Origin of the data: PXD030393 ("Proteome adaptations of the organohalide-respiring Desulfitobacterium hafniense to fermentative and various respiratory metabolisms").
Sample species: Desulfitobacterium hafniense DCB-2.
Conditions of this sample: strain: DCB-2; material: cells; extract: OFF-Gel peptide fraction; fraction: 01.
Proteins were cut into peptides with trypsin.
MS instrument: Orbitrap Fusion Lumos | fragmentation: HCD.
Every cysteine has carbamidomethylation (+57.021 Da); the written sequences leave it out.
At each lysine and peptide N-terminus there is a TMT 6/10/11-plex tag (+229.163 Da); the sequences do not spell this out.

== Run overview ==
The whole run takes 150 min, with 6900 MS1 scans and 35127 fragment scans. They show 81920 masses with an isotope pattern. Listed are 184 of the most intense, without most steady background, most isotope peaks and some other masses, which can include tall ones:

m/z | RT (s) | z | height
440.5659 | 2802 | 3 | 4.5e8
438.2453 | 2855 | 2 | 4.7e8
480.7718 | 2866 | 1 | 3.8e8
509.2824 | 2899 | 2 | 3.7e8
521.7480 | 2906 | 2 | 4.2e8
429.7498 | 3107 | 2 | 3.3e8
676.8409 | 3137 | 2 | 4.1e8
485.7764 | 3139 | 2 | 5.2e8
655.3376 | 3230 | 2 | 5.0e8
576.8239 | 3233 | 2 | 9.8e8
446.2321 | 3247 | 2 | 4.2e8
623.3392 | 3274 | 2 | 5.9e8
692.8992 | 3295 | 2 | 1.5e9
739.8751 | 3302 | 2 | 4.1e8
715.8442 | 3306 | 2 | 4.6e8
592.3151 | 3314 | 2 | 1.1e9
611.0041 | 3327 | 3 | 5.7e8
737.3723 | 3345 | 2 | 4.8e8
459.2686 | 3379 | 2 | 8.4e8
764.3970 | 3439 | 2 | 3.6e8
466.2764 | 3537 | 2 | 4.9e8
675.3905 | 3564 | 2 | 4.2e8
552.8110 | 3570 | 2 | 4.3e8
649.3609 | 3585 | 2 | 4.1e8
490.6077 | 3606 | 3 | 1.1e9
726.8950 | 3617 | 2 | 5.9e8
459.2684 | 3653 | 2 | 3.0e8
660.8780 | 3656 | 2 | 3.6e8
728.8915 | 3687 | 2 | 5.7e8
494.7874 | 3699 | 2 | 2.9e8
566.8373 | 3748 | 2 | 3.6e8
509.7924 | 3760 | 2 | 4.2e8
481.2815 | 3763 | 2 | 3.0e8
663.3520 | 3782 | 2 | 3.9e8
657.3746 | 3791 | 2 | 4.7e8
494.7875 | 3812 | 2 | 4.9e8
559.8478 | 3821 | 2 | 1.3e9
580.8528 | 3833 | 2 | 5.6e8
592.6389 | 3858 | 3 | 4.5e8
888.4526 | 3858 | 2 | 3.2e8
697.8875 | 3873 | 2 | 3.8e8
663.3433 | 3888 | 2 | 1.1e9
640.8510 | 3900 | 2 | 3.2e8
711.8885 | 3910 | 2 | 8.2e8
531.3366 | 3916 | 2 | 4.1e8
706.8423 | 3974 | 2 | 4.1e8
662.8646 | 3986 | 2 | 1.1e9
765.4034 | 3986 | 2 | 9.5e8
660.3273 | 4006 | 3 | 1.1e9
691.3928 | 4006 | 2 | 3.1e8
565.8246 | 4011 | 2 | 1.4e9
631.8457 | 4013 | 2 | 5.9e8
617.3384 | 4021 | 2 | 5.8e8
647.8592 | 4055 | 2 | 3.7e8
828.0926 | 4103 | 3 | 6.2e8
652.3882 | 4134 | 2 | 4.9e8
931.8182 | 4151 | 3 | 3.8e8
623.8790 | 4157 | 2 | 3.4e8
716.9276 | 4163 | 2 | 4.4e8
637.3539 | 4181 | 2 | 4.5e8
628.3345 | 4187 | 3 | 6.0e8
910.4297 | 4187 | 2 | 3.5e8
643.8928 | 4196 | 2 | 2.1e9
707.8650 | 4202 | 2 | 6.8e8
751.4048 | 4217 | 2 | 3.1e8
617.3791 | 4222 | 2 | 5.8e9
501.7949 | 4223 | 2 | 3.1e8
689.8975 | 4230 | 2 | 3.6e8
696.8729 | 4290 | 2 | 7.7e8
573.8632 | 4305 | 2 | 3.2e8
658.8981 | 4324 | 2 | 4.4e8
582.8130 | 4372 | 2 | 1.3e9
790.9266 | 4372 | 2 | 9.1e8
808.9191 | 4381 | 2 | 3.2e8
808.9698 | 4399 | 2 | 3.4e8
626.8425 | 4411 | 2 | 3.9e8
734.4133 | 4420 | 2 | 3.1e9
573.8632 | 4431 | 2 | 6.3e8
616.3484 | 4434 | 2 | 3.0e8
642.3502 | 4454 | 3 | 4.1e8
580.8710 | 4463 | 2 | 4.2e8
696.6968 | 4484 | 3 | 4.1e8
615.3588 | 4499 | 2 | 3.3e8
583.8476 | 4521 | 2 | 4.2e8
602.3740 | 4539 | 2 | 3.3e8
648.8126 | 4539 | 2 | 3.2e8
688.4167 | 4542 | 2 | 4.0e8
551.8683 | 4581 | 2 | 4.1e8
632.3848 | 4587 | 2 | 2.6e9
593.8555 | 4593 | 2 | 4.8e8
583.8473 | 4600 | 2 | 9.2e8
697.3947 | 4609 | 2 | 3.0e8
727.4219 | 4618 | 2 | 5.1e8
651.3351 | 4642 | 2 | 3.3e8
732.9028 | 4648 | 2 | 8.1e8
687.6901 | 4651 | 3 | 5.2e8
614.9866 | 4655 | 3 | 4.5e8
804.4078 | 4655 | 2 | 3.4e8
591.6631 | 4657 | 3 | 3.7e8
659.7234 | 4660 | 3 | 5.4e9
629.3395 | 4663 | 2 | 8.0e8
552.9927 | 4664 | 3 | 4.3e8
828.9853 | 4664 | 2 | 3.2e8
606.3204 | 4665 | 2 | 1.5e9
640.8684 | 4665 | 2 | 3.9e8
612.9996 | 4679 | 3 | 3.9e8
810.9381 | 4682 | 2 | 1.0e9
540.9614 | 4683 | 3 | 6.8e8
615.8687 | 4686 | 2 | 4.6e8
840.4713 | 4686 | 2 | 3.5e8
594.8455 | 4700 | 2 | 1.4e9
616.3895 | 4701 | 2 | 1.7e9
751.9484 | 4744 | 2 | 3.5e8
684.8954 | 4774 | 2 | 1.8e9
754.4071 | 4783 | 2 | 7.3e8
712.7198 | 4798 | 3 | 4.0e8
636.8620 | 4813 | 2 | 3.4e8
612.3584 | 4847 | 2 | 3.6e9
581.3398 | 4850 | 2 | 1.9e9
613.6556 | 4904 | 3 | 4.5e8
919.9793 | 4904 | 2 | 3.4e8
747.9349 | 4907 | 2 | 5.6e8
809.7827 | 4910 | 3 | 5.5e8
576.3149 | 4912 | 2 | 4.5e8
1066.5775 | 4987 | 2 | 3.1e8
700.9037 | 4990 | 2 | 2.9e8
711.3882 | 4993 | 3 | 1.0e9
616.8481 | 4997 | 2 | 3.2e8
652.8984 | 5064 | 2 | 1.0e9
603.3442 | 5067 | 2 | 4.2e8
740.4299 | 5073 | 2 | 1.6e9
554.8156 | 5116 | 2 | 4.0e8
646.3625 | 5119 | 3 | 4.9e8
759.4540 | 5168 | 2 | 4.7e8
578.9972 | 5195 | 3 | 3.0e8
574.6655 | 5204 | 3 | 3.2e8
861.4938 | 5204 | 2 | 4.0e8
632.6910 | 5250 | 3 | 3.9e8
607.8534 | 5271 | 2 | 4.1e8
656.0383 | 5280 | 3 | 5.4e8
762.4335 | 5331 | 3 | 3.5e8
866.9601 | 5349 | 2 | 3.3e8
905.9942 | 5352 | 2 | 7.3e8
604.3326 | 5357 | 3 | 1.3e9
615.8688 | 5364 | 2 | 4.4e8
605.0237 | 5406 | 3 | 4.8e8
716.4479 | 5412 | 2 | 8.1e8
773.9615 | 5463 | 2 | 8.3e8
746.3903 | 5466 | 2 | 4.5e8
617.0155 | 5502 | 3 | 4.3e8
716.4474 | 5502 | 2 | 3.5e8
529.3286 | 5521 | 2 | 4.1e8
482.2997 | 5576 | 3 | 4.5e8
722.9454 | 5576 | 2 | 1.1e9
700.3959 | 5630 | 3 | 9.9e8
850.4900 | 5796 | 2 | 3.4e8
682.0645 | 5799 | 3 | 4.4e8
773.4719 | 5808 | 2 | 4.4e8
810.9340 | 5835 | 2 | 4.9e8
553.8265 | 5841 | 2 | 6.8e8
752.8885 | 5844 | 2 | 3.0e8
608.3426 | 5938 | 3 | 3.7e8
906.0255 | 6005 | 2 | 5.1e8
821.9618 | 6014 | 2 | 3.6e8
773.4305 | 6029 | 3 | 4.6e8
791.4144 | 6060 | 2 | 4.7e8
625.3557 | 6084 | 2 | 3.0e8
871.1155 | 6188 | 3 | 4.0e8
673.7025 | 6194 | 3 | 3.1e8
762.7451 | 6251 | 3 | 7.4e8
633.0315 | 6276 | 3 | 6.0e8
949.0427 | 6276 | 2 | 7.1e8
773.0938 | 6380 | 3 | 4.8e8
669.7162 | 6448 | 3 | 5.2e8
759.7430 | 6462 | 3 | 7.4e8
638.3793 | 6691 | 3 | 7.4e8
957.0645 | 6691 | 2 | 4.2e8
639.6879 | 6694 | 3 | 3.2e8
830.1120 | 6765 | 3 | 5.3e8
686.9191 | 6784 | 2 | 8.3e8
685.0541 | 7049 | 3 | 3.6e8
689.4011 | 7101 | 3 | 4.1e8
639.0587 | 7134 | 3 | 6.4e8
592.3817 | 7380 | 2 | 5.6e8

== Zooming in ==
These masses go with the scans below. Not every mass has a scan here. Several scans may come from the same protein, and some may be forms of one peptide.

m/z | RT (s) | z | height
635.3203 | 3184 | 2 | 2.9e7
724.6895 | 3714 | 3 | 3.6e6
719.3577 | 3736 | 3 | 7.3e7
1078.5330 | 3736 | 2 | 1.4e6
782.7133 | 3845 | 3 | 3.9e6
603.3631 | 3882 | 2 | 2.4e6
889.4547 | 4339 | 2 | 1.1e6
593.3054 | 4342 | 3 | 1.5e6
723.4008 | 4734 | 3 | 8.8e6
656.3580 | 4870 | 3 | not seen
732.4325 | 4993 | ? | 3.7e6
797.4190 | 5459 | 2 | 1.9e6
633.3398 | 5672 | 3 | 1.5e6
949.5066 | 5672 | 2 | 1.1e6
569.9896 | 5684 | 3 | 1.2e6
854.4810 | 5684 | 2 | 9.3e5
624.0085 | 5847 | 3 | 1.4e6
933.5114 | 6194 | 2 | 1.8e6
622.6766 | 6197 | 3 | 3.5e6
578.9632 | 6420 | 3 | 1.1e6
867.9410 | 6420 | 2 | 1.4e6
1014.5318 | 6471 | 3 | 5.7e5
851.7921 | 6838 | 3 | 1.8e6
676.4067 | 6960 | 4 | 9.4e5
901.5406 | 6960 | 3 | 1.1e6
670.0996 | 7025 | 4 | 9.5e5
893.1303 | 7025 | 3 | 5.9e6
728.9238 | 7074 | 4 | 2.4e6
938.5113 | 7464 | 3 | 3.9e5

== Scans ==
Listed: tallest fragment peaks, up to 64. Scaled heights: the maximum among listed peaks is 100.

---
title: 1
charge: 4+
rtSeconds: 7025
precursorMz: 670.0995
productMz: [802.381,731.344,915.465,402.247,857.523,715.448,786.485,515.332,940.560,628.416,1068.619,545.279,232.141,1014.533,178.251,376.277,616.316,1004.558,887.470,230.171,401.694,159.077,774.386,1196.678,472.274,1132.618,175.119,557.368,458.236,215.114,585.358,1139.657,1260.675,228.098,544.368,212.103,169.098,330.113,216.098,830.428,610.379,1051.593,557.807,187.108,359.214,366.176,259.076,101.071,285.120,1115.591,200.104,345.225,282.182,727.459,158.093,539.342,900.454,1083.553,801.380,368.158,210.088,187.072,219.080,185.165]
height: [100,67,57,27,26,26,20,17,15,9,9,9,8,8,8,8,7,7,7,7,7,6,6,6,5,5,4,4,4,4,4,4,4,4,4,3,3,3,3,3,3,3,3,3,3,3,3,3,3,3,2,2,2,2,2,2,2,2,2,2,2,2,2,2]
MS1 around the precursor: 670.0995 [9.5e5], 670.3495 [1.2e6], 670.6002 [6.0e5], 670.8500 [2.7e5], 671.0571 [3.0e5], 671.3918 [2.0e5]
Shortlist:
  EGEADALVSAGSTGAQM(ox)AASLLGLGR - 99%
From: Phosphate acyltransferase (plsX, B8FRS7)
Labelled peaks: {"imm Q": 101.071, "y1-NH3+": 158.093, "internal-SA": 159.077, "internal-VS-H2O": 169.098, "y1+": 175.119, "internal-GE": 187.072, "internal-VS": 187.108, "internal-AQ": 200.104, "y2-NH3+": 215.114, "internal-SAG": 216.098, "internal-M(ox)A": 219.080, "cleaved tag": 230.171, "y2+": 232.141, "y3+": 345.225, "b1+": 359.214, "y4+": 402.247, "y5+": 515.332, "b3+": 545.279, "y11-H2O++": 557.807, "b4+": 616.316, "y6+": 628.416, "y7+": 715.448, "b5+": 731.344, "a6+": 774.386, "y8+": 786.485, "b6+": 802.381, "y9+": 857.523, "a7+": 887.470, "b7+": 915.465, "y10-CH4SO+": 940.560, "y10+": 1004.558, "b8+": 1014.533, "y11-CH4SO+": 1068.619, "b9-H2O+": 1083.553, "y11-NH3+": 1115.591, "y11+": 1132.618, "y12-CH4SO+": 1139.657, "y13-CH4SO+": 1196.678, "y13+": 1260.675}

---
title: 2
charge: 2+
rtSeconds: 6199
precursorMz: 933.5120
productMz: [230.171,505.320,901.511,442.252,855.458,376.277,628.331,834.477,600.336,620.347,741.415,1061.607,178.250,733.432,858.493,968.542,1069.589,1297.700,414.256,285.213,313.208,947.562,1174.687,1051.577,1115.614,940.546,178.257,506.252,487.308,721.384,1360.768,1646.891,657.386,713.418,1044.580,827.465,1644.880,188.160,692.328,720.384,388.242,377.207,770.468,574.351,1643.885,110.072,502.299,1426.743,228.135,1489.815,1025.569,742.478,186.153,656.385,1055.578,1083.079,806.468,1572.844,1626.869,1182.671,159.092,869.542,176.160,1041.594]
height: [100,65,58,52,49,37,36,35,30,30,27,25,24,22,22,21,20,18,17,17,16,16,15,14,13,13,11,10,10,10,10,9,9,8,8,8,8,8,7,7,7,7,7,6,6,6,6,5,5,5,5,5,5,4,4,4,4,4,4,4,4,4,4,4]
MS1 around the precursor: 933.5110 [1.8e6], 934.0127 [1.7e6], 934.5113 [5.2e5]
Shortlist:
  M(ox)EWLNLTIDEK - 99%
From: Formate dehydrogenase, alpha subunit (Dhaf_1398, B8FNS9)
Labelled peaks: {"imm W": 159.092, "cleaved tag": 230.171, "y1+": 376.277, "b1+": 377.207, "b2-CH4SO+": 442.252, "y2-H2O+": 487.308, "y2+": 505.320, "b2+": 506.252, "y3+": 620.347, "b3-CH4SO+": 628.331, "b3+": 692.328, "y4+": 733.432, "b4-CH4SO+": 741.415, "y5+": 834.477, "b5-CH4SO+": 855.458, "precursor-CH4SO++": 901.511, "y6+": 947.562, "b6-CH4SO+": 968.542, "y7-NH3+": 1044.580, "y7+": 1061.607, "b7-CH4SO+": 1069.589, "y8+": 1174.687, "b8-CH4SO+": 1182.671, "b9-CH4SO+": 1297.700, "y9+": 1360.768, "b10-CH4SO+": 1426.743, "y10+": 1489.815}

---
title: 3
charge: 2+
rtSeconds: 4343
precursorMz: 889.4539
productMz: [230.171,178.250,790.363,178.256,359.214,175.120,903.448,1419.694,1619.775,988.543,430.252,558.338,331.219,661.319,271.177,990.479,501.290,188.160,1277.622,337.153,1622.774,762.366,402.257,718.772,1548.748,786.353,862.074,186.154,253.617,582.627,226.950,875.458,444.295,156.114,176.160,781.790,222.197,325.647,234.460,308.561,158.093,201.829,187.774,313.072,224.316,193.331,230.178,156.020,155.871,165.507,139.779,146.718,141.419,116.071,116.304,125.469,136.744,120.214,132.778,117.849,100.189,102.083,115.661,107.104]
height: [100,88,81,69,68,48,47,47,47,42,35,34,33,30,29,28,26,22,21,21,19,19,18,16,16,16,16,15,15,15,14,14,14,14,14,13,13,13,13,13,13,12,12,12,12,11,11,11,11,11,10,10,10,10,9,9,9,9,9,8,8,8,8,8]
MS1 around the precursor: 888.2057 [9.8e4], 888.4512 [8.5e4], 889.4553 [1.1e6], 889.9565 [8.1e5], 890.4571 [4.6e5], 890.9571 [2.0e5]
Shortlist:
  EAACELSTENGVIR - 99%
From: Arginine biosynthesis bifunctional protein ArgJ (argJ, B8FWU8)
Labelled peaks: {"y1-NH3+": 158.093, "y1+": 175.120, "cleaved tag": 230.171, "y2-NH3+": 271.177, "a1+": 331.219, "b1+": 359.214, "a2+": 402.257, "b2+": 430.252, "y4+": 444.295, "b3+": 501.290, "y5+": 558.338, "b4+": 661.319, "a5+": 762.366, "b5+": 790.363, "y8+": 875.458, "b6+": 903.448, "y9+": 988.543, "b7+": 990.479, "y11+": 1277.622, "y13+": 1419.694}

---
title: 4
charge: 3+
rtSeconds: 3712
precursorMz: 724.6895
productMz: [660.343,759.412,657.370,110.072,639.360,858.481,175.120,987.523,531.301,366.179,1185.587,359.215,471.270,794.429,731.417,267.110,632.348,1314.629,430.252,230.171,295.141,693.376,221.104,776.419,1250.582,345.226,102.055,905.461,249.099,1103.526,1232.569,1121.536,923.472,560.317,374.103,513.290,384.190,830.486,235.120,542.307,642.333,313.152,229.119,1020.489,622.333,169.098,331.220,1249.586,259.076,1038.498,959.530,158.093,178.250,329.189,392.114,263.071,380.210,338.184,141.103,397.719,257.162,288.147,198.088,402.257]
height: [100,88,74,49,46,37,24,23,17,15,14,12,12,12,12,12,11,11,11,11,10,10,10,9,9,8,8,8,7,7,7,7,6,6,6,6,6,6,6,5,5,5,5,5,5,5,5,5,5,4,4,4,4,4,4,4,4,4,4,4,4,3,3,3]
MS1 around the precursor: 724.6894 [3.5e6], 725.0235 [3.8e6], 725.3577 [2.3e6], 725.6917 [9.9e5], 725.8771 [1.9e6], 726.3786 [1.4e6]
Shortlist: unknown

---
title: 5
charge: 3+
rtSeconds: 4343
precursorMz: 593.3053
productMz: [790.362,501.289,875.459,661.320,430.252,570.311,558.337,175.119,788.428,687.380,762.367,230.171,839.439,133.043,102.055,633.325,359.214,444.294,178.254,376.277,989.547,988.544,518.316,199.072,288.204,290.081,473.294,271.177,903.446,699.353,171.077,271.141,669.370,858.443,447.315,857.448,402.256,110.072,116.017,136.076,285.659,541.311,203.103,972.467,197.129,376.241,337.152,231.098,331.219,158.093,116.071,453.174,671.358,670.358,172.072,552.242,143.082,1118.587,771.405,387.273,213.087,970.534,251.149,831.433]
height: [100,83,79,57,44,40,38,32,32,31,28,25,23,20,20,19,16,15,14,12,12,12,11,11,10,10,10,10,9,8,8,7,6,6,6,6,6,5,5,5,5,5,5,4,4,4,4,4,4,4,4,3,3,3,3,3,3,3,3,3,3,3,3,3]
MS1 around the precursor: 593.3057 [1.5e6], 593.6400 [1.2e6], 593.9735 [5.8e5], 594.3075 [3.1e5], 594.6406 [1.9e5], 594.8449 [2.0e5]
Same neutral mass as scan 3, at another charge and at about the same time. Shared peaks include scan 3's b4+, b5+, b6+, y1+, y4+, y5+, y8+ and y9+.
Shortlist:
  EAACELSTENGVIR - 99%
From: Arginine biosynthesis bifunctional protein ArgJ (argJ, B8FWU8)
Labelled peaks: {"imm E": 102.055, "imm C(cam)": 133.043, "internal-AA": 143.082, "y1-NH3+": 158.093, "internal-NG": 172.072, "y1+": 175.119, "internal-TE-CO": 203.103, "internal-TE-H2O": 213.087, "cleaved tag": 230.171, "internal-TE": 231.098, "internal-NGV": 271.141, "y2-NH3+": 271.177, "y2+": 288.204, "internal-CE": 290.081, "a1+": 331.219, "b1+": 359.214, "y3+": 387.273, "a2+": 402.256, "b2+": 430.252, "y4+": 444.294, "a3+": 473.294, "b3+": 501.289, "y5-NH3+": 541.311, "y5+": 558.337, "a4+": 633.325, "b4+": 661.320, "y6-H2O+": 669.370, "y6-NH3+": 670.358, "y6+": 687.380, "a5+": 762.367, "y7-NH3+": 771.405, "y7+": 788.428, "b5+": 790.362, "y8-H2O+": 857.448, "y8+": 875.459, "b6+": 903.446, "y9-H2O+": 970.534, "b7-H2O+": 972.467, "y9+": 988.544, "y9+ 13C": 989.547}

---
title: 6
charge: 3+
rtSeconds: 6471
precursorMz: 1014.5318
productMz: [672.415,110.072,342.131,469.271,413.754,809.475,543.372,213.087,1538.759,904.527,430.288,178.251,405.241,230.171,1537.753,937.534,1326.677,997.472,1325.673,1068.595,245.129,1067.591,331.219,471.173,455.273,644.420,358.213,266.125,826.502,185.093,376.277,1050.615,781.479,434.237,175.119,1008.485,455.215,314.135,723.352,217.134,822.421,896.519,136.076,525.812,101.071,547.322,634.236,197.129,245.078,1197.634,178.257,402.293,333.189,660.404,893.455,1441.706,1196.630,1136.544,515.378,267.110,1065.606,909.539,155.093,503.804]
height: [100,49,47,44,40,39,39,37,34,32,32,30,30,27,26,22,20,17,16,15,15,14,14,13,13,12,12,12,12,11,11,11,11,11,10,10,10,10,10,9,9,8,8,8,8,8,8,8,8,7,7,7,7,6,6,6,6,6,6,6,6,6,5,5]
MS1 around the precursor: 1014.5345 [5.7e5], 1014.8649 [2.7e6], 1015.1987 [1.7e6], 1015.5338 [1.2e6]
Shortlist:
  TVIEHQLPDELPDEEYPFLLTTGR - 99%
From: Formate dehydrogenase, alpha subunit (Dhaf_1398, B8FNS9)
Labelled peaks: {"imm Q": 101.071, "imm H": 110.072, "imm Y": 136.076, "y1+": 175.119, "internal-PD-CO": 185.093, "internal-PD": 213.087, "internal-PF-CO": 217.134, "cleaved tag": 230.171, "internal-DE": 245.078, "internal-PF": 245.129, "internal-HQ": 266.125, "internal-EH": 267.110, "b1+": 331.219, "y3+": 333.189, "internal-PDE": 342.131, "internal-PFL": 358.213, "a2+": 402.293, "b5++": 405.241, "b2+": 430.288, "y4+": 434.237, "internal-LPDE": 455.215, "b6++": 469.271, "internal-PDEE": 471.173, "a3+": 515.378, "b7++": 525.812, "b3+": 543.372, "y5+": 547.322, "internal-PDEEY": 634.236, "a4+": 644.420, "y6+": 660.404, "b4+": 672.415, "a5+": 781.479, "b5+": 809.475, "y8+": 904.527, "a6+": 909.539, "b6+": 937.534, "b7+": 1050.615, "y9+": 1067.591, "y9+ 13C": 1068.595, "y10+": 1196.630, "y10+ 13C": 1197.634, "y11+": 1325.673, "y11+ 13C": 1326.677, "y13+": 1537.753, "y13+ 13C": 1538.759}

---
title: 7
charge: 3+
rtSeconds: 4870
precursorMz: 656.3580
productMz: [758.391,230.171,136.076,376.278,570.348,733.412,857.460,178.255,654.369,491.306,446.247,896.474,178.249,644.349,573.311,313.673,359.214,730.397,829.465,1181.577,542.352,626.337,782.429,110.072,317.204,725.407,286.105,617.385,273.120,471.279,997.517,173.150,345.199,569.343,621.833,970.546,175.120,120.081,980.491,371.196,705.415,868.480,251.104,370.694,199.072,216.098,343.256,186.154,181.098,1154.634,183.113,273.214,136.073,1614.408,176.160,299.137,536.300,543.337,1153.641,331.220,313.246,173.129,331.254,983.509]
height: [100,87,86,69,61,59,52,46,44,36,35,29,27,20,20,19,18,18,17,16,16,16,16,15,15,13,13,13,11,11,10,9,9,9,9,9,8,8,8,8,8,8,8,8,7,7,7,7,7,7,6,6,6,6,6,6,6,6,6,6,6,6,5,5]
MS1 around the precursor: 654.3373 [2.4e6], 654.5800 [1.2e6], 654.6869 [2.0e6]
Shortlist:
  ESPTNVLTNGAYDK - 99%
From: Formate dehydrogenase, alpha subunit (Dhaf_1398, B8FNS9)
Labelled peaks: {"imm Y": 136.076, "internal-TN": 216.098, "cleaved tag": 230.171, "internal-TNG": 273.120, "a1+": 331.220, "b1+": 359.214, "y1+": 376.278, "b2+": 446.247, "y2+": 491.306, "b4-H2O+": 626.337, "b4+": 644.349, "y3+": 654.369, "y4+": 725.407, "a5+": 730.397, "b5+": 758.391, "y5+": 782.429, "a6+": 829.465, "b6+": 857.460, "y6+": 896.474, "b7+": 970.546, "y7-NH3+": 980.491, "y7+": 997.517}

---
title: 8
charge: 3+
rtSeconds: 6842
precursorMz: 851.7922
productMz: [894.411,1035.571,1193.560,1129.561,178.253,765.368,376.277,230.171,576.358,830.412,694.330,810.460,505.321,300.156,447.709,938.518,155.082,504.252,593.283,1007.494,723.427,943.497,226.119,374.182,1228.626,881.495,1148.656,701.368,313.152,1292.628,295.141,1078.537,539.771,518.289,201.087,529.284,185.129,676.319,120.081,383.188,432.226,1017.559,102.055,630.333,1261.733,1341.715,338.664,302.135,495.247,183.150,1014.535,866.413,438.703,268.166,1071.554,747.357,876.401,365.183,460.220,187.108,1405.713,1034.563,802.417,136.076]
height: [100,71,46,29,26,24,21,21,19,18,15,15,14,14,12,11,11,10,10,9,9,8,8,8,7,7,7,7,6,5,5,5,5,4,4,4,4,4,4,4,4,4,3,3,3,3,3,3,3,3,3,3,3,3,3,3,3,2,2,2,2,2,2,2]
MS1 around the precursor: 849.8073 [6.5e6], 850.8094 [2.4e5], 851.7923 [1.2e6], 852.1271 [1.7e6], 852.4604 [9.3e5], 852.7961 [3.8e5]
Shortlist:
  M(ox)SETAELADVILPGASFAEK - 99%
From: Formate dehydrogenase, alpha subunit (Dhaf_1398, B8FNS9)
Labelled peaks: {"imm E": 102.055, "imm F": 120.081, "internal-PG": 155.082, "internal-LA": 185.129, "internal-AE": 201.087, "internal-PGA": 226.119, "cleaved tag": 230.171, "internal-LPG": 268.166, "internal-LAD": 300.156, "internal-ETA": 302.135, "internal-PGAS": 313.152, "y1+": 376.277, "internal-PGASF": 460.220, "y2+": 505.321, "y8++": 518.289, "b3-CH4SO+": 529.284, "y3+": 576.358, "b3+": 593.283, "b4-CH4SO+": 630.333, "b4-H2O+": 676.319, "b4+": 694.330, "b5-CH4SO+": 701.368, "y4+": 723.427, "b5-H2O+": 747.357, "b5+": 765.368, "y5+": 810.460, "b6-CH4SO+": 830.412, "a6+": 866.413, "b6-H2O+": 876.401, "y6+": 881.495, "b6+": 894.411, "y7+": 938.518, "b7-CH4SO+": 943.497, "b7+": 1007.494, "b8-CH4SO+": 1014.535, "y8-H2O+": 1017.559, "y8+": 1035.571, "b8+": 1078.537, "b9-CH4SO+": 1129.561, "y9+": 1148.656, "b9+": 1193.560, "b10-CH4SO+": 1228.626, "y10+": 1261.733, "b10+": 1292.628, "b11-CH4SO+": 1341.715, "b11+": 1405.713}

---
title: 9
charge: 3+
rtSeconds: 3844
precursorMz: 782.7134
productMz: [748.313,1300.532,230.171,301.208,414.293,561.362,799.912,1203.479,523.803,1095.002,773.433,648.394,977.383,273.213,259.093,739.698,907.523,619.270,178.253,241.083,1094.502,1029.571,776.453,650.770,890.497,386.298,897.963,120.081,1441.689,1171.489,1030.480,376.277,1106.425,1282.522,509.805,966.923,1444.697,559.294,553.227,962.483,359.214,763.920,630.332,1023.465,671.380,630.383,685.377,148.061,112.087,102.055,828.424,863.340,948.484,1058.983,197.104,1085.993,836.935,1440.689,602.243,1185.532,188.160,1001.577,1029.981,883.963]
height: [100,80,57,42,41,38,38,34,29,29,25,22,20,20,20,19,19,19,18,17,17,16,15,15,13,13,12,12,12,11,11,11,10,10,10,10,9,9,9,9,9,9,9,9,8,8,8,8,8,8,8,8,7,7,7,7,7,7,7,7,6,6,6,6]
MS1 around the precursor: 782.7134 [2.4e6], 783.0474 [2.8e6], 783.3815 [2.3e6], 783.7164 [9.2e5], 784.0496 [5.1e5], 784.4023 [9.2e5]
Shortlist:
  AIFSQNRPPENDGREEEE - 99%
From: Transcriptional regulator, AbrB family (Dhaf_1655, B8FPH6)
Labelled peaks: {"imm E": 102.055, "imm R-NH3": 112.087, "imm F": 120.081, "y1+": 148.061, "cleaved tag": 230.171, "y2-H2O+": 259.093, "a1+": 273.213, "b1+": 301.208, "a2+": 386.298, "b2+": 414.293, "b7++": 523.803, "internal-PPEND": 553.227, "b3+": 561.362, "y10++": 602.243, "b4-H2O+": 630.383, "b4+": 648.394, "y11++": 650.770, "b10++": 685.377, "y6+": 748.313, "b5+": 776.453, "b12++": 799.912, "b13++": 828.424, "y7+": 863.340, "b6+": 890.497, "b14-NH3++": 897.963, "b15-NH3++": 962.483, "y16++": 966.923, "y8+": 977.383, "y17++": 1023.465, "b7-NH3+": 1029.571, "y9+": 1106.425, "y10+": 1203.479, "y11-H2O+": 1282.522, "y11+": 1300.532}

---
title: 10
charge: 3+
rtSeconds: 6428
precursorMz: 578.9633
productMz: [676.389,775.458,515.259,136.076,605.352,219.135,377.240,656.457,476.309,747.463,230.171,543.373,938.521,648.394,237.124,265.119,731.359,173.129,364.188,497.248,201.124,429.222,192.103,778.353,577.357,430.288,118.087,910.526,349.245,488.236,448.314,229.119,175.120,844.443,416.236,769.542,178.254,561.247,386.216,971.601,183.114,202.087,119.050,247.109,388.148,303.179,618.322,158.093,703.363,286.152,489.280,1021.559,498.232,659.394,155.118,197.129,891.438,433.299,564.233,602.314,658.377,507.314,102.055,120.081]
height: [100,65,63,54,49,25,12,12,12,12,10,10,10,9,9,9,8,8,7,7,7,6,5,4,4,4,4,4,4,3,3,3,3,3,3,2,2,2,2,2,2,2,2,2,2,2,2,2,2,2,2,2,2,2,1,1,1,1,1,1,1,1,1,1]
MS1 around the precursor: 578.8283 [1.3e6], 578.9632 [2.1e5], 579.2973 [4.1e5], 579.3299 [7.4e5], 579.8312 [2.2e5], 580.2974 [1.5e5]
Shortlist:
  ADWEIICELSNR - 90%
From: Formate dehydrogenase, alpha subunit (Dhaf_1398, B8FNS9)
Labelled peaks: {"imm E": 102.055, "y1-NH3+": 158.093, "y1+": 175.120, "cleaved tag": 230.171, "b2+": 416.236, "y4+": 489.280, "b3+": 602.314, "y5+": 618.322, "a4+": 703.363, "b4+": 731.359, "y6+": 778.353, "b5+": 844.443, "y7+": 891.438}

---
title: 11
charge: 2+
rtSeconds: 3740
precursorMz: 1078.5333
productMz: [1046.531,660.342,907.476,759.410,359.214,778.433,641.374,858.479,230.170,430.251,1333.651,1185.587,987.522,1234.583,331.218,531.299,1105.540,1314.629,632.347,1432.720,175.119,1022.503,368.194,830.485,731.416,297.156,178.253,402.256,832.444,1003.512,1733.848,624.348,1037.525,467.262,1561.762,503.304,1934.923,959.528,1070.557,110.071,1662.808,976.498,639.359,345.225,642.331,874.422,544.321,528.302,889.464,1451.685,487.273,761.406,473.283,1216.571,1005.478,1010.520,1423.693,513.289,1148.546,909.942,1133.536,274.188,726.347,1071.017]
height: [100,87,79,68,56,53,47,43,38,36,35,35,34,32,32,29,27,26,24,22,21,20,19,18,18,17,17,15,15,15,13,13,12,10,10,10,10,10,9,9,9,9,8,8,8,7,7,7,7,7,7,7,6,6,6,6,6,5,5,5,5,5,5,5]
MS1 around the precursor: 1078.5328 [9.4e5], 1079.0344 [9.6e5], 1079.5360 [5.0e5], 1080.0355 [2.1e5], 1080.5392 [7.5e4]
Shortlist:
  EATEVVEM(ox)DEHPAQAVR - 99%
From: Phosphate acyltransferase (plsX, B8FRS7)
Labelled peaks: {"imm H": 110.071, "y1+": 175.119, "cleaved tag": 230.170, "y2+": 274.188, "internal-PAQ": 297.156, "a1+": 331.218, "y3+": 345.225, "b1+": 359.214, "internal-PAQA": 368.194, "a2+": 402.256, "b2+": 430.251, "internal-PAQAV": 467.262, "y4+": 473.283, "a3+": 503.304, "b3-H2O+": 513.289, "b3+": 531.299, "y5+": 544.321, "y6-NH3+": 624.348, "a4+": 632.347, "y6+": 641.374, "b4-H2O+": 642.331, "b4+": 660.342, "a5+": 731.416, "b5+": 759.410, "y7-NH3+": 761.406, "y7+": 778.433, "a6+": 830.485, "b6+": 858.479, "y8-H2O+": 889.464, "y8+": 907.476, "a7+": 959.528, "b7+": 987.522, "y9-NH3+": 1005.478, "y9+": 1022.503, "precursor-CH4SO++": 1046.531, "b8-CH4SO+": 1070.557, "y10-CH4SO+": 1105.540, "b9-CH4SO+": 1185.587, "y11-CH4SO+": 1234.583, "b10-CH4SO+": 1314.629, "y12-CH4SO+": 1333.651, "y13-CH4SO+": 1432.720, "b11-CH4SO+": 1451.685, "y14-CH4SO+": 1561.762, "y15-CH4SO+": 1662.808, "y16-CH4SO+": 1733.848}

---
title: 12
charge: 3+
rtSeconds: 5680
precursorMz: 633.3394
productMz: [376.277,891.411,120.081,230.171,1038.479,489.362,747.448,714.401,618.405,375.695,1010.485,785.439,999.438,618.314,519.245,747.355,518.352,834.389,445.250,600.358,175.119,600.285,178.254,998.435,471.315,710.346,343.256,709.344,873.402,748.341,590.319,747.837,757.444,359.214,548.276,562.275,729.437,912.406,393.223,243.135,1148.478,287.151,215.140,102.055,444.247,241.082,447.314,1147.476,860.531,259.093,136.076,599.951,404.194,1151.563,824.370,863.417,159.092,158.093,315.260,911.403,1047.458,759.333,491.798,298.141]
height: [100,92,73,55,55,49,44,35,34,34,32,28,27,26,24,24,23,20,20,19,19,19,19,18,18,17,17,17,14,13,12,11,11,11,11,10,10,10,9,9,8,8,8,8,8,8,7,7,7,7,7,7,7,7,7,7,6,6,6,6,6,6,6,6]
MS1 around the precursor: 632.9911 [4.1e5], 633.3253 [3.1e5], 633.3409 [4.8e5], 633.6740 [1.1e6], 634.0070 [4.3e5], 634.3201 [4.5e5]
Shortlist:
  ECVESGFIEEIK - 99%
From: Phosphate acyltransferase (plsX, B8FRS7)
Labelled peaks: {"imm E": 102.055, "imm F": 120.081, "internal-IE-CO": 215.140, "cleaved tag": 230.171, "internal-EE-H2O": 241.082, "internal-IE": 243.135, "internal-EE": 259.093, "b1+": 359.214, "y1+": 376.277, "y2+": 489.362, "b2+": 519.245, "a3+": 590.319, "b3+": 618.314, "y3+": 618.405, "y4-H2O+": 729.437, "b4+": 747.355, "y4+": 747.448, "b5+": 834.389, "y5+": 860.531, "a6+": 863.417, "b6-H2O+": 873.402, "b6+": 891.411, "a7+": 1010.485, "b7+": 1038.479, "b8+": 1151.563}

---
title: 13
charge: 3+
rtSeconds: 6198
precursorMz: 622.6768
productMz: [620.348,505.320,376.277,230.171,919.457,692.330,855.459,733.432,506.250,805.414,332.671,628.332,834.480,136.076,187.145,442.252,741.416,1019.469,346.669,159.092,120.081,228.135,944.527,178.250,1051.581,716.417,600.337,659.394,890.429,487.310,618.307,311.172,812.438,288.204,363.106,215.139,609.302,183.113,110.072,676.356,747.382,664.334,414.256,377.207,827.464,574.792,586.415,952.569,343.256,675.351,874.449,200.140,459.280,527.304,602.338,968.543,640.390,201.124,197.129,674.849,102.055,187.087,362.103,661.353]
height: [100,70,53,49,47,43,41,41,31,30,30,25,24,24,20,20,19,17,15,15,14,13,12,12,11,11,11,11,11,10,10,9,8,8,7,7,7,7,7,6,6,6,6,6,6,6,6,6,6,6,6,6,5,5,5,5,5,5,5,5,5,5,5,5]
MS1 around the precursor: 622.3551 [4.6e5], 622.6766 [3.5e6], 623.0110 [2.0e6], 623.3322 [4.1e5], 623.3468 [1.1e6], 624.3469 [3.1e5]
The same neutral mass as scan 2, at another charge and at about the same time. The peaks in common include that scan's b1+, b2+, b3+, y1+, y2+, y3+, y4+ and y5+.
Shortlist:
  M(ox)EWLNLTIDEK - 99%
From: Formate dehydrogenase, alpha subunit (Dhaf_1398, B8FNS9)
Labelled peaks: {"imm E": 102.055, "imm W": 159.092, "internal-LT-CO": 187.145, "internal-LT-H2O": 197.129, "internal-LN-CO": 200.140, "internal-LT": 215.139, "internal-LN": 228.135, "cleaved tag": 230.171, "y1+": 376.277, "b1+": 377.207, "b2-CH4SO+": 442.252, "y2-H2O+": 487.310, "y2+": 505.320, "b2+": 506.250, "y3-H2O+": 602.338, "y3+": 620.348, "b3-CH4SO+": 628.332, "a3+": 664.334, "b3+": 692.330, "y4+": 733.432, "b4-CH4SO+": 741.416, "b4+": 805.414, "y5+": 834.480, "b5-CH4SO+": 855.459, "b5+": 919.457, "b6-CH4SO+": 968.543}

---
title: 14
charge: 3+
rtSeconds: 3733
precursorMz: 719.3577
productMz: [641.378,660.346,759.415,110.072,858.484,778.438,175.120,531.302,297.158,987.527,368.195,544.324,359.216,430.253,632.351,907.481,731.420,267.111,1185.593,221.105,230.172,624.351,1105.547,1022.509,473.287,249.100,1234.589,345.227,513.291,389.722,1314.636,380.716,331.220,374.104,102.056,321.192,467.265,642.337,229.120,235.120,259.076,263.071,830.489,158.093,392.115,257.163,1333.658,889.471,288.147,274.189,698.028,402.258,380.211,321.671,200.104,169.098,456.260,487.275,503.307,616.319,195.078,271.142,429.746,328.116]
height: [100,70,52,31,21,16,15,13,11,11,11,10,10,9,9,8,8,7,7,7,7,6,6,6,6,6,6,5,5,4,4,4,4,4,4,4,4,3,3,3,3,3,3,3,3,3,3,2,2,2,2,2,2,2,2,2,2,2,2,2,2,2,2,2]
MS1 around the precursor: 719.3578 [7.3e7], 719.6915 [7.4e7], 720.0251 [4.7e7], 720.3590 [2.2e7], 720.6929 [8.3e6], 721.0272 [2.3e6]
The same neutral mass as scan 11, in a different charge state and at about the same time. The peaks in common include that scan's y2+, y3+, y4+, y5+, y6+, y7+, y8+ and y9+.
Shortlist:
  EATEVVEM(ox)DEHPAQAVR - 99%
From: Phosphate acyltransferase (plsX, B8FRS7)
Labelled peaks: {"imm E": 102.056, "imm H": 110.072, "y1-NH3+": 158.093, "internal-PA": 169.098, "y1+": 175.120, "internal-AQ": 200.104, "internal-EV": 229.120, "cleaved tag": 230.172, "internal-HP": 235.120, "internal-EH-H2O": 249.100, "y2-NH3+": 257.163, "internal-M(ox)D": 263.071, "internal-EH": 267.111, "internal-AQA": 271.142, "y2+": 274.189, "internal-PAQ": 297.158, "y6++": 321.192, "a1+": 331.220, "y3+": 345.227, "b1+": 359.216, "internal-PAQA": 368.195, "internal-EM(ox)D-H2O": 374.104, "y7++": 389.722, "internal-EM(ox)D": 392.115, "a2+": 402.258, "b2+": 430.253, "y4-NH3+": 456.260, "internal-PAQAV": 467.265, "y4+": 473.287, "a3+": 503.307, "b3-H2O+": 513.291, "b3+": 531.302, "y5+": 544.324, "y6-NH3+": 624.351, "a4+": 632.351, "y6+": 641.378, "b4-H2O+": 642.337, "b4+": 660.346, "precursor-CH4SO+++": 698.028, "a5+": 731.420, "b5+": 759.415, "y7+": 778.438, "a6+": 830.489, "b6+": 858.484, "y8-H2O+": 889.471, "y8+": 907.481, "b7+": 987.527, "y9+": 1022.509, "y10-CH4SO+": 1105.547, "b9-CH4SO+": 1185.593, "y11-CH4SO+": 1234.589, "b10-CH4SO+": 1314.636, "y12-CH4SO+": 1333.658}

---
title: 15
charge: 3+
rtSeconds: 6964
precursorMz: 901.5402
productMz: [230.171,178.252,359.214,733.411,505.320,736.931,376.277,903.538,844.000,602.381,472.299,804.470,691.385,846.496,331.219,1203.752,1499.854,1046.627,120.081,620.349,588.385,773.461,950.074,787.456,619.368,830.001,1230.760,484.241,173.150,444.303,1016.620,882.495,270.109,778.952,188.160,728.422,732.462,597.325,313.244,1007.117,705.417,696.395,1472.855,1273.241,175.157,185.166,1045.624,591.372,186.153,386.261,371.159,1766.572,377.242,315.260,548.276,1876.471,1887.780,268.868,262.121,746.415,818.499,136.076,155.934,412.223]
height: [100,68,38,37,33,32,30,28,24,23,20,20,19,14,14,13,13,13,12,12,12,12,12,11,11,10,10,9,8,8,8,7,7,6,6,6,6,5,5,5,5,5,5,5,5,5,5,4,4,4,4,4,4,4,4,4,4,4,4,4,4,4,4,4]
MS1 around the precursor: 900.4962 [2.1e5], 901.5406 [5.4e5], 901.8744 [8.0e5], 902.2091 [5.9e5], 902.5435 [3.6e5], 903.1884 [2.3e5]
Shortlist:
  EIFNIKPGDTLIVLADEK - 99%
From: Transcriptional regulator, AbrB family (Dhaf_1655, B8FPH6)
Labelled peaks: {"imm F": 120.081, "cleaved tag": 230.171, "internal-FN": 262.121, "internal-PGD": 270.109, "a1+": 331.219, "b1+": 359.214, "internal-PGDT": 371.159, "y1+": 376.277, "a2+": 444.303, "b2+": 472.299, "internal-PGDTL": 484.241, "y2+": 505.320, "a3+": 591.372, "internal-PGDTLI": 597.325, "b6++": 602.381, "b3+": 619.368, "y3+": 620.349, "y4+": 691.385, "a4+": 705.417, "b9-NH3++": 728.422, "internal-FNIK": 732.462, "b4+": 733.411, "b9++": 736.931, "b10++": 787.456, "y5+": 804.470, "a5+": 818.499, "b11++": 844.000, "b5+": 846.496, "y6+": 903.538, "b13++": 950.074, "y7+": 1016.620, "b6+": 1203.752, "y9+": 1230.760, "b9+": 1472.855, "y12+": 1499.854}

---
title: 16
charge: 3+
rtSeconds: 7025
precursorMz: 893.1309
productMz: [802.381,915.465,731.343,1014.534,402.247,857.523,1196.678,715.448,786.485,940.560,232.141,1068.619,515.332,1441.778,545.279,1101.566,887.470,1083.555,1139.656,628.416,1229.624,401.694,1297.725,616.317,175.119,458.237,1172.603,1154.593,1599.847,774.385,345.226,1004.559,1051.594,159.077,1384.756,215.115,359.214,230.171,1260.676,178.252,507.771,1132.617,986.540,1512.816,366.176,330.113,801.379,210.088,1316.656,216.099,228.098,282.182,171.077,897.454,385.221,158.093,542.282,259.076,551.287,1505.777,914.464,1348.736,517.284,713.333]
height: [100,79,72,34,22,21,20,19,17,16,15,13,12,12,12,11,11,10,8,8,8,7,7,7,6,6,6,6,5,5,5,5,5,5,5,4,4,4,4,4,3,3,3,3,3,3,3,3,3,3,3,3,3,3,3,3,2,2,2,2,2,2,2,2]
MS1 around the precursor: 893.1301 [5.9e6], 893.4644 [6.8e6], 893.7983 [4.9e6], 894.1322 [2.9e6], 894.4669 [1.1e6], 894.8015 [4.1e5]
The same neutral mass as scan 1, in a different charge state and at about the same time. Recurring here: that scan's y5+, y6+, y7+, y8+, y9+, y10+, y11+ and y13+.
Shortlist:
  EGEADALVSAGSTGAQM(ox)AASLLGLGR - 99%
From: Phosphate acyltransferase (plsX, B8FRS7)
Labelled peaks: {"y1-NH3+": 158.093, "internal-SA": 159.077, "y1+": 175.119, "y2-NH3+": 215.115, "internal-SAG": 216.099, "cleaved tag": 230.171, "y2+": 232.141, "y3+": 345.226, "b1+": 359.214, "y4-NH3+": 385.221, "y4+": 402.247, "y5+": 515.332, "a3+": 517.284, "b3+": 545.279, "b4+": 616.317, "y6+": 628.416, "b5-H2O+": 713.333, "y7+": 715.448, "b5+": 731.343, "a6+": 774.385, "y8+": 786.485, "b6+": 802.381, "y9+": 857.523, "a7+": 887.470, "b7-H2O+": 897.454, "b7+": 915.465, "y10-CH4SO+": 940.560, "y10-H2O+": 986.540, "y10+": 1004.559, "b8+": 1014.534, "y11-CH4SO+": 1068.619, "b9-H2O+": 1083.555, "b9+": 1101.566, "y11+": 1132.617, "y12-CH4SO+": 1139.656, "b10-H2O+": 1154.593, "b10+": 1172.603, "y13-CH4SO+": 1196.678, "b11+": 1229.624, "y13+": 1260.676, "y14-CH4SO+": 1297.725, "b12+": 1316.656, "y15-CH4SO+": 1384.756, "y16-CH4SO+": 1441.778, "y16+": 1505.777, "y17-CH4SO+": 1512.816, "y18-CH4SO+": 1599.847}

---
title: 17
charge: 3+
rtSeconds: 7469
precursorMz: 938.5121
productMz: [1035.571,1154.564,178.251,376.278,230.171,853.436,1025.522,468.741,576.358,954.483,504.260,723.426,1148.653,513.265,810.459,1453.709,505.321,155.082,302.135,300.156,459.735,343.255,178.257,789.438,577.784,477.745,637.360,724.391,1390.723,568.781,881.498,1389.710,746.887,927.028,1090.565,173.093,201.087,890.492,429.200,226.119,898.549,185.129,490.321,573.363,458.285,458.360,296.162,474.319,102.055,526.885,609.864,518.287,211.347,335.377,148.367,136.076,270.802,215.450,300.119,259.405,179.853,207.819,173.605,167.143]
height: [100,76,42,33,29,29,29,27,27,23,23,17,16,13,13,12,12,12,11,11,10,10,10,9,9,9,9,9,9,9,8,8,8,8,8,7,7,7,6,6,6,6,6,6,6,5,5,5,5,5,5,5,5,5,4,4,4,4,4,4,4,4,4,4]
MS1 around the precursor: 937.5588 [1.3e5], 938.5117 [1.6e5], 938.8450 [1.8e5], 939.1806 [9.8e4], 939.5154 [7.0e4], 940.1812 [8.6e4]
Compared with scan 8, this peptide measures about 260.16 Da heavier. The peaks in common include scan 8's y2+, y3+, y4+, y5+, y6+, y8+, y8++ and y9+. Shifted by that mass: scan 8's b3+ to 853.436 (b5+ here), b4+ to 954.483 (b6+ here), b5+ to 1025.522 (b7+ here), b6+ to 1154.564 (b8+ here), b9+ to 1453.709 (b11+ here).
Shortlist:
  IFM(ox)SETAELADVILPGASFAEK - 99%
From: Formate dehydrogenase, alpha subunit (Dhaf_1398, B8FNS9)
Labelled peaks: {"imm E": 102.055, "internal-PG": 155.082, "internal-TA": 173.093, "internal-LA": 185.129, "internal-AE": 201.087, "internal-PGA": 226.119, "cleaved tag": 230.171, "internal-LAD": 300.156, "internal-ETA": 302.135, "b1+": 343.255, "y1+": 376.278, "internal-ELAD": 429.200, "b2+": 490.321, "y2+": 505.321, "y8++": 518.287, "b3-CH4SO+": 573.363, "y3+": 576.358, "b3+": 637.360, "y4+": 723.426, "b4+": 724.391, "b5-CH4SO+": 789.438, "y5+": 810.459, "b5+": 853.436, "y6+": 881.498, "b6+": 954.483, "b7+": 1025.522, "y8+": 1035.571, "b8-CH4SO+": 1090.565, "y9+": 1148.653, "b8+": 1154.564, "b11-CH4SO+": 1389.710, "b11-CH4SO+ 13C": 1390.723, "b11+": 1453.709}

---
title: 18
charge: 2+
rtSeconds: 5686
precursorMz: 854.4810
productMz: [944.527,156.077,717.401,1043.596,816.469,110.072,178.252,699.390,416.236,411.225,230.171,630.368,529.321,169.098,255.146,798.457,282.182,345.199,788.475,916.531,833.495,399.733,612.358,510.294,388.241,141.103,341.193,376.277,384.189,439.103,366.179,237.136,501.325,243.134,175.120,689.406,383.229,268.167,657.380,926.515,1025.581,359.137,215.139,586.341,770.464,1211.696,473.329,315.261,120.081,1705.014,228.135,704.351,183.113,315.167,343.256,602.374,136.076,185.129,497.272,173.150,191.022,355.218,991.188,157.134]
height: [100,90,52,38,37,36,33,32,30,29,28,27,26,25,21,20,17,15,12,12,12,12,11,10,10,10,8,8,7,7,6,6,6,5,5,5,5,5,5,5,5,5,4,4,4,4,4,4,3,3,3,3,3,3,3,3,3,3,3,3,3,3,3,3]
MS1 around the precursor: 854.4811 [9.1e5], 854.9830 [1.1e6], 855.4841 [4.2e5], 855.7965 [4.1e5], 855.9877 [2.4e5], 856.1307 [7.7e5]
Shortlist:
  DAITSVQVPAIEVH - 99%
From: 3-dehydroquinate dehydratase (aroQ, B8FQ77)
Labelled peaks: {"imm H": 110.072, "internal-PA-CO": 141.103, "y1+": 156.077, "internal-AI-CO": 157.134, "internal-PA": 169.098, "internal-AI": 185.129, "internal-IT": 215.139, "internal-VQ": 228.135, "cleaved tag": 230.171, "y2-H2O+": 237.136, "internal-IE": 243.134, "y2+": 255.146, "internal-VPA": 268.167, "internal-PAI": 282.182, "internal-SVQ": 315.167, "b1+": 345.199, "y3-H2O+": 366.179, "y3+": 384.189, "a2+": 388.241, "internal-PAIE": 411.225, "b2+": 416.236, "y4+": 497.272, "a3+": 501.325, "internal-PAIEV": 510.294, "b3+": 529.321, "a4+": 602.374, "b4-H2O+": 612.358, "b4+": 630.368, "a5+": 689.406, "b5-H2O+": 699.390, "b5+": 717.401, "a6+": 788.475, "b6-H2O+": 798.457, "b6+": 816.469, "a7+": 916.531, "b7-H2O+": 926.515, "b7+": 944.527, "b8-H2O+": 1025.581, "b8+": 1043.596, "b10+": 1211.696}

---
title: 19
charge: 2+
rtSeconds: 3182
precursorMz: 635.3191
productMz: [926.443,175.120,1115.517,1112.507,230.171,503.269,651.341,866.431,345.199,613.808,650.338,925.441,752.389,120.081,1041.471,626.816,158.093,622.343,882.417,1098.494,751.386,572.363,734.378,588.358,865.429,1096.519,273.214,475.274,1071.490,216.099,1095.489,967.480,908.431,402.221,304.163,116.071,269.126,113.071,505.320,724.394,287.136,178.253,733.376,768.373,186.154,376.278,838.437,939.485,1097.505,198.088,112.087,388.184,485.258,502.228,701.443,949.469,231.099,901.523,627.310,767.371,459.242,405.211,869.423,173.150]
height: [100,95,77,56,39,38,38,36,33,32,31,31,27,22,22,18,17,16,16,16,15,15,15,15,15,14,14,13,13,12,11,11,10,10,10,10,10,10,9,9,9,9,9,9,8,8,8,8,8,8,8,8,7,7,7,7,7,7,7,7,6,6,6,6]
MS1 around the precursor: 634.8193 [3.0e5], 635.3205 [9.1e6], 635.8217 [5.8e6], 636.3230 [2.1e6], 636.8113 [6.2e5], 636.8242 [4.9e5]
Shortlist:
  DGTFTNTER - 99%
From: Formate dehydrogenase, alpha subunit (Dhaf_1398, B8FNS9)
Labelled peaks: {"imm R-NH3": 112.087, "imm F": 120.081, "y1-NH3+": 158.093, "y1+": 175.120, "cleaved tag": 230.171, "y2-NH3+": 287.136, "y2+": 304.163, "b1+": 345.199, "y3-NH3+": 388.184, "b2+": 402.221, "y3+": 405.211, "a3+": 475.274, "b3-H2O+": 485.258, "y4-NH3+": 502.228, "b3+": 503.269, "a4+": 622.343, "b4+": 650.338, "b5-H2O+": 733.376, "b5+": 751.386, "y6+": 767.371, "b6+": 865.429, "y8+": 925.441}

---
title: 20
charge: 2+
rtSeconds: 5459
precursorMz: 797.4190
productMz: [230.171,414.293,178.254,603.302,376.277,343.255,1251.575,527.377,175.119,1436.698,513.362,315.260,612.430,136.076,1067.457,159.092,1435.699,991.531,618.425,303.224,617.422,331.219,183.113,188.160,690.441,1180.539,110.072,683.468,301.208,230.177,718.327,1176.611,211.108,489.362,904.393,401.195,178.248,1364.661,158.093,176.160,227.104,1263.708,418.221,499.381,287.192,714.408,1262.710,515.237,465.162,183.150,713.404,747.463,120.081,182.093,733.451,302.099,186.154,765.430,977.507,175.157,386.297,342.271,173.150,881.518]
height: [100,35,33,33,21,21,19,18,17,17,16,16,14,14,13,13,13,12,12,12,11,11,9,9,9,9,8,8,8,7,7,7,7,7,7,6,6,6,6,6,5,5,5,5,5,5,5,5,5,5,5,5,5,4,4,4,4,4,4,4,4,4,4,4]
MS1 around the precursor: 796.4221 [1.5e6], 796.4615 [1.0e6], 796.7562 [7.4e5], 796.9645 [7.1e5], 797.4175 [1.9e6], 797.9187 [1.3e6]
Shortlist:
  IALYGEDANWGR - 99%
From: Arginine biosynthesis bifunctional protein ArgJ (argJ, B8FWU8)
Labelled peaks: {"imm Y": 136.076, "y1-NH3+": 158.093, "imm W": 159.092, "y1+": 175.119, "cleaved tag": 230.171, "internal-GED": 302.099, "a1+": 315.260, "b1+": 343.255, "a2+": 386.297, "y3-NH3+": 401.195, "b2+": 414.293, "y3+": 418.221, "internal-YGED": 465.162, "a3+": 499.381, "y4-NH3+": 515.237, "b3+": 527.377, "y5+": 603.302, "b4+": 690.441, "y6+": 718.327, "b5+": 747.463, "y8+": 904.393, "b7+": 991.531, "y9+": 1067.457, "b9+": 1176.611, "y10+": 1180.539, "y11+": 1251.575}

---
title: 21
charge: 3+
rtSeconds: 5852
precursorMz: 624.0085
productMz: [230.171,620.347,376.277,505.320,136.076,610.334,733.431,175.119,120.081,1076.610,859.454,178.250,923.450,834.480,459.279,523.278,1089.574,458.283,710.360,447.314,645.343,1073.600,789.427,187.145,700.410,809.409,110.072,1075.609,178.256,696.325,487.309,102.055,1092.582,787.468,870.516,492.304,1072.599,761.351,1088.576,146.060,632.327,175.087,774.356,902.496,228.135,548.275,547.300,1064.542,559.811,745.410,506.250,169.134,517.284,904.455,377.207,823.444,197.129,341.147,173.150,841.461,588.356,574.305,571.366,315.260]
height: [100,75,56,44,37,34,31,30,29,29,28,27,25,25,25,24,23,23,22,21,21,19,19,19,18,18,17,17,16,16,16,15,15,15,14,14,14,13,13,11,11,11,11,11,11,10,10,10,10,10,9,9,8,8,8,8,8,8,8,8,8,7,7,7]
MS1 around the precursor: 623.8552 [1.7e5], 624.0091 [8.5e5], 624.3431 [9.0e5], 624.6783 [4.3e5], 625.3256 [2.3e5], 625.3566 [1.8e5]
Relative to scan 2, the neutral mass is about 3.99 Da heavier. Recurring here: that scan's b1+, b2+, y1+, y2+, y3+, y4+ and y5+. Moved by the same mass: that scan's b3+ to 696.325.
Shortlist:
  M(ox)EW(kyn)LNLTIDEK - 90%
From: Formate dehydrogenase, alpha subunit (Dhaf_1398, B8FNS9)
Labelled peaks: {"imm E": 102.055, "cleaved tag": 230.171, "y1+": 376.277, "b1+": 377.207, "y2-H2O+": 487.309, "y2+": 505.320, "b2+": 506.250, "y3+": 620.347, "b3-CH4SO+": 632.327, "b3+": 696.325, "y4+": 733.431, "b4-CH4SO+": 745.410, "b4+": 809.409, "y5+": 834.480, "b5-CH4SO+": 859.454, "b5+": 923.450}

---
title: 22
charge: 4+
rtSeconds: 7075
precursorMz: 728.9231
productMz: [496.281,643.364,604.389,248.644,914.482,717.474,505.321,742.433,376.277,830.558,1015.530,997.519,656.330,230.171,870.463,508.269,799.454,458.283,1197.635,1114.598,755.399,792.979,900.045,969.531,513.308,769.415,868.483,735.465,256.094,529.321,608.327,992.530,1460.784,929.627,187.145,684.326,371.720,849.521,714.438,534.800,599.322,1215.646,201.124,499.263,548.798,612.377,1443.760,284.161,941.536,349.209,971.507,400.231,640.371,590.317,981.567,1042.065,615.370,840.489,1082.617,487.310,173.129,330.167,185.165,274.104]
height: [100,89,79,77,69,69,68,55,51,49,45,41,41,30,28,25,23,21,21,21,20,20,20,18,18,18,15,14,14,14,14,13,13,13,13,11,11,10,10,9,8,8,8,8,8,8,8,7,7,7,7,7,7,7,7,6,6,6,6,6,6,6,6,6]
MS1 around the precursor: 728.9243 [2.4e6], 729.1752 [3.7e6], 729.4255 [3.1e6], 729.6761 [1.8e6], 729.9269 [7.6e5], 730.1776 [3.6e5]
Shortlist: unknown

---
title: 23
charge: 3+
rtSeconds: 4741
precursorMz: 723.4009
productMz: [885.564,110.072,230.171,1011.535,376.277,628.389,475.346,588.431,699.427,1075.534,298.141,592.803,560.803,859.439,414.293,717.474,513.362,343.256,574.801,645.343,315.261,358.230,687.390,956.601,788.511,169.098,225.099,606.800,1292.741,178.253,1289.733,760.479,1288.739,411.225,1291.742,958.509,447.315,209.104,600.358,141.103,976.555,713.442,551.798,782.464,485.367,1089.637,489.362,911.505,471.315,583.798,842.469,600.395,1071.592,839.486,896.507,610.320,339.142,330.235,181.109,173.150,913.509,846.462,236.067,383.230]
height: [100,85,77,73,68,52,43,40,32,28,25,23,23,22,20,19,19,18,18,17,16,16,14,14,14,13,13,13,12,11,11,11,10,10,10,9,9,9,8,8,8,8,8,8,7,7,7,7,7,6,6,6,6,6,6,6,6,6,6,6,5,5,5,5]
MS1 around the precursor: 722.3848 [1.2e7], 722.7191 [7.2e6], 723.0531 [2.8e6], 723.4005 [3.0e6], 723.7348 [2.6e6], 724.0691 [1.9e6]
Shortlist:
  IAVDAM(ox)GGDHAPAEIVK - 99%
From: Phosphate acyltransferase (plsX, B8FRS7)
Labelled peaks: {"imm H": 110.072, "internal-AP-CO": 141.103, "internal-AP": 169.098, "internal-HA-CO": 181.109, "internal-HA": 209.104, "cleaved tag": 230.171, "internal-PAE": 298.141, "a1+": 315.261, "b1+": 343.256, "y1+": 376.277, "internal-PAEI": 411.225, "b2+": 414.293, "y2+": 475.346, "a3+": 485.367, "b3+": 513.362, "y3+": 588.431, "a4+": 600.395, "b10++": 606.800, "b4+": 628.389, "b5+": 699.427, "y4+": 717.474, "b6-CH4SO+": 782.464, "y5+": 788.511, "b7-CH4SO+": 839.486, "b6+": 846.462, "y6+": 885.564, "b8-CH4SO+": 896.507, "y7+": 956.601, "b9-CH4SO+": 1011.535, "b9+": 1075.534}

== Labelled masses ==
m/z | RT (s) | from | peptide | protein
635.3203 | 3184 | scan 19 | DGTFTNTER | Formate dehydrogenase, alpha subunit (B8FNS9)
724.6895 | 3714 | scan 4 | no label | -
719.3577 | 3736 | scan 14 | EATEVVEM(ox)DEHPAQAVR | plsX
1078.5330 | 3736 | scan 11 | EATEVVEM(ox)DEHPAQAVR | plsX
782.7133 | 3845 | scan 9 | AIFSQNRPPENDGREEEE | Transcriptional regulator, AbrB family (B8FPH6)
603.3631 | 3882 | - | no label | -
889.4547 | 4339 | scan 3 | EAACELSTENGVIR | argJ
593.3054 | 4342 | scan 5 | EAACELSTENGVIR | argJ
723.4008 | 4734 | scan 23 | IAVDAM(ox)GGDHAPAEIVK | plsX
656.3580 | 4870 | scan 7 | ESPTNVLTNGAYDK | Formate dehydrogenase, alpha subunit (B8FNS9)
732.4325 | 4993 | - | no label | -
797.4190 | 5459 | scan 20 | IALYGEDANWGR | argJ
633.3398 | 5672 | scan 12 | ECVESGFIEEIK | plsX
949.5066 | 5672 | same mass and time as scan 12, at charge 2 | ECVESGFIEEIK | plsX
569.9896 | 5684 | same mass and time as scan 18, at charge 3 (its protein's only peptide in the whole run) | DAITSVQVPAIEVH | aroQ (rests on one peptide)
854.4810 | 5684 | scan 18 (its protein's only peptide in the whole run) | DAITSVQVPAIEVH | aroQ (rests on one peptide)
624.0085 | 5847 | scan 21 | M(ox)EW(kyn)LNLTIDEK | Formate dehydrogenase, alpha subunit (B8FNS9)
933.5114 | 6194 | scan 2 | M(ox)EWLNLTIDEK | Formate dehydrogenase, alpha subunit (B8FNS9)
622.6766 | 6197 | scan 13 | M(ox)EWLNLTIDEK | Formate dehydrogenase, alpha subunit (B8FNS9)
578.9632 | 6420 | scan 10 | ADWEIICELSNR | Formate dehydrogenase, alpha subunit (B8FNS9)
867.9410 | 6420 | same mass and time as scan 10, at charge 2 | ADWEIICELSNR | Formate dehydrogenase, alpha subunit (B8FNS9)
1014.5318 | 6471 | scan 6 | TVIEHQLPDELPDEEYPFLLTTGR | Formate dehydrogenase, alpha subunit (B8FNS9)
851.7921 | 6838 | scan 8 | M(ox)SETAELADVILPGASFAEK | Formate dehydrogenase, alpha subunit (B8FNS9)
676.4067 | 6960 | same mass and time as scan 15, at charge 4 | EIFNIKPGDTLIVLADEK | Transcriptional regulator, AbrB family (B8FPH6)
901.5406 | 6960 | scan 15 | EIFNIKPGDTLIVLADEK | Transcriptional regulator, AbrB family (B8FPH6)
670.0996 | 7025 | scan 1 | EGEADALVSAGSTGAQM(ox)AASLLGLGR | plsX
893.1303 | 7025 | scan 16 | EGEADALVSAGSTGAQM(ox)AASLLGLGR | plsX
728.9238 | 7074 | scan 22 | no label | -
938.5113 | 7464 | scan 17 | IFM(ox)SETAELADVILPGASFAEK | Formate dehydrogenase, alpha subunit (B8FNS9)

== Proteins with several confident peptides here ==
- Scans 1, 11, 12, 14, 16 and 23: 4 peptides of Phosphate acyltransferase (plsX, B8FRS7). These scans cover residues 3-19, 58-74, 90-115 and 312-323 of its 334 residues.
- Scans 2, 6, 7, 8, 10, 13, 17, 19 and 21: 7 peptides of Formate dehydrogenase, alpha subunit (Dhaf_1398, B8FNS9). These scans cover residues 1-11, 642-672, 689-700, 765-788 and 862-875 of its 893 residues.
- Scans 3, 5 and 20: 2 peptides of Arginine biosynthesis bifunctional protein ArgJ (argJ, B8FWU8). These scans cover residues 168-181 and 315-326 of its 408 residues.
- Scans 9 and 15: 2 peptides of Transcriptional regulator, AbrB family (Dhaf_1655, B8FPH6). These scans cover residues 28-45 and 62-79 of its 79 residues.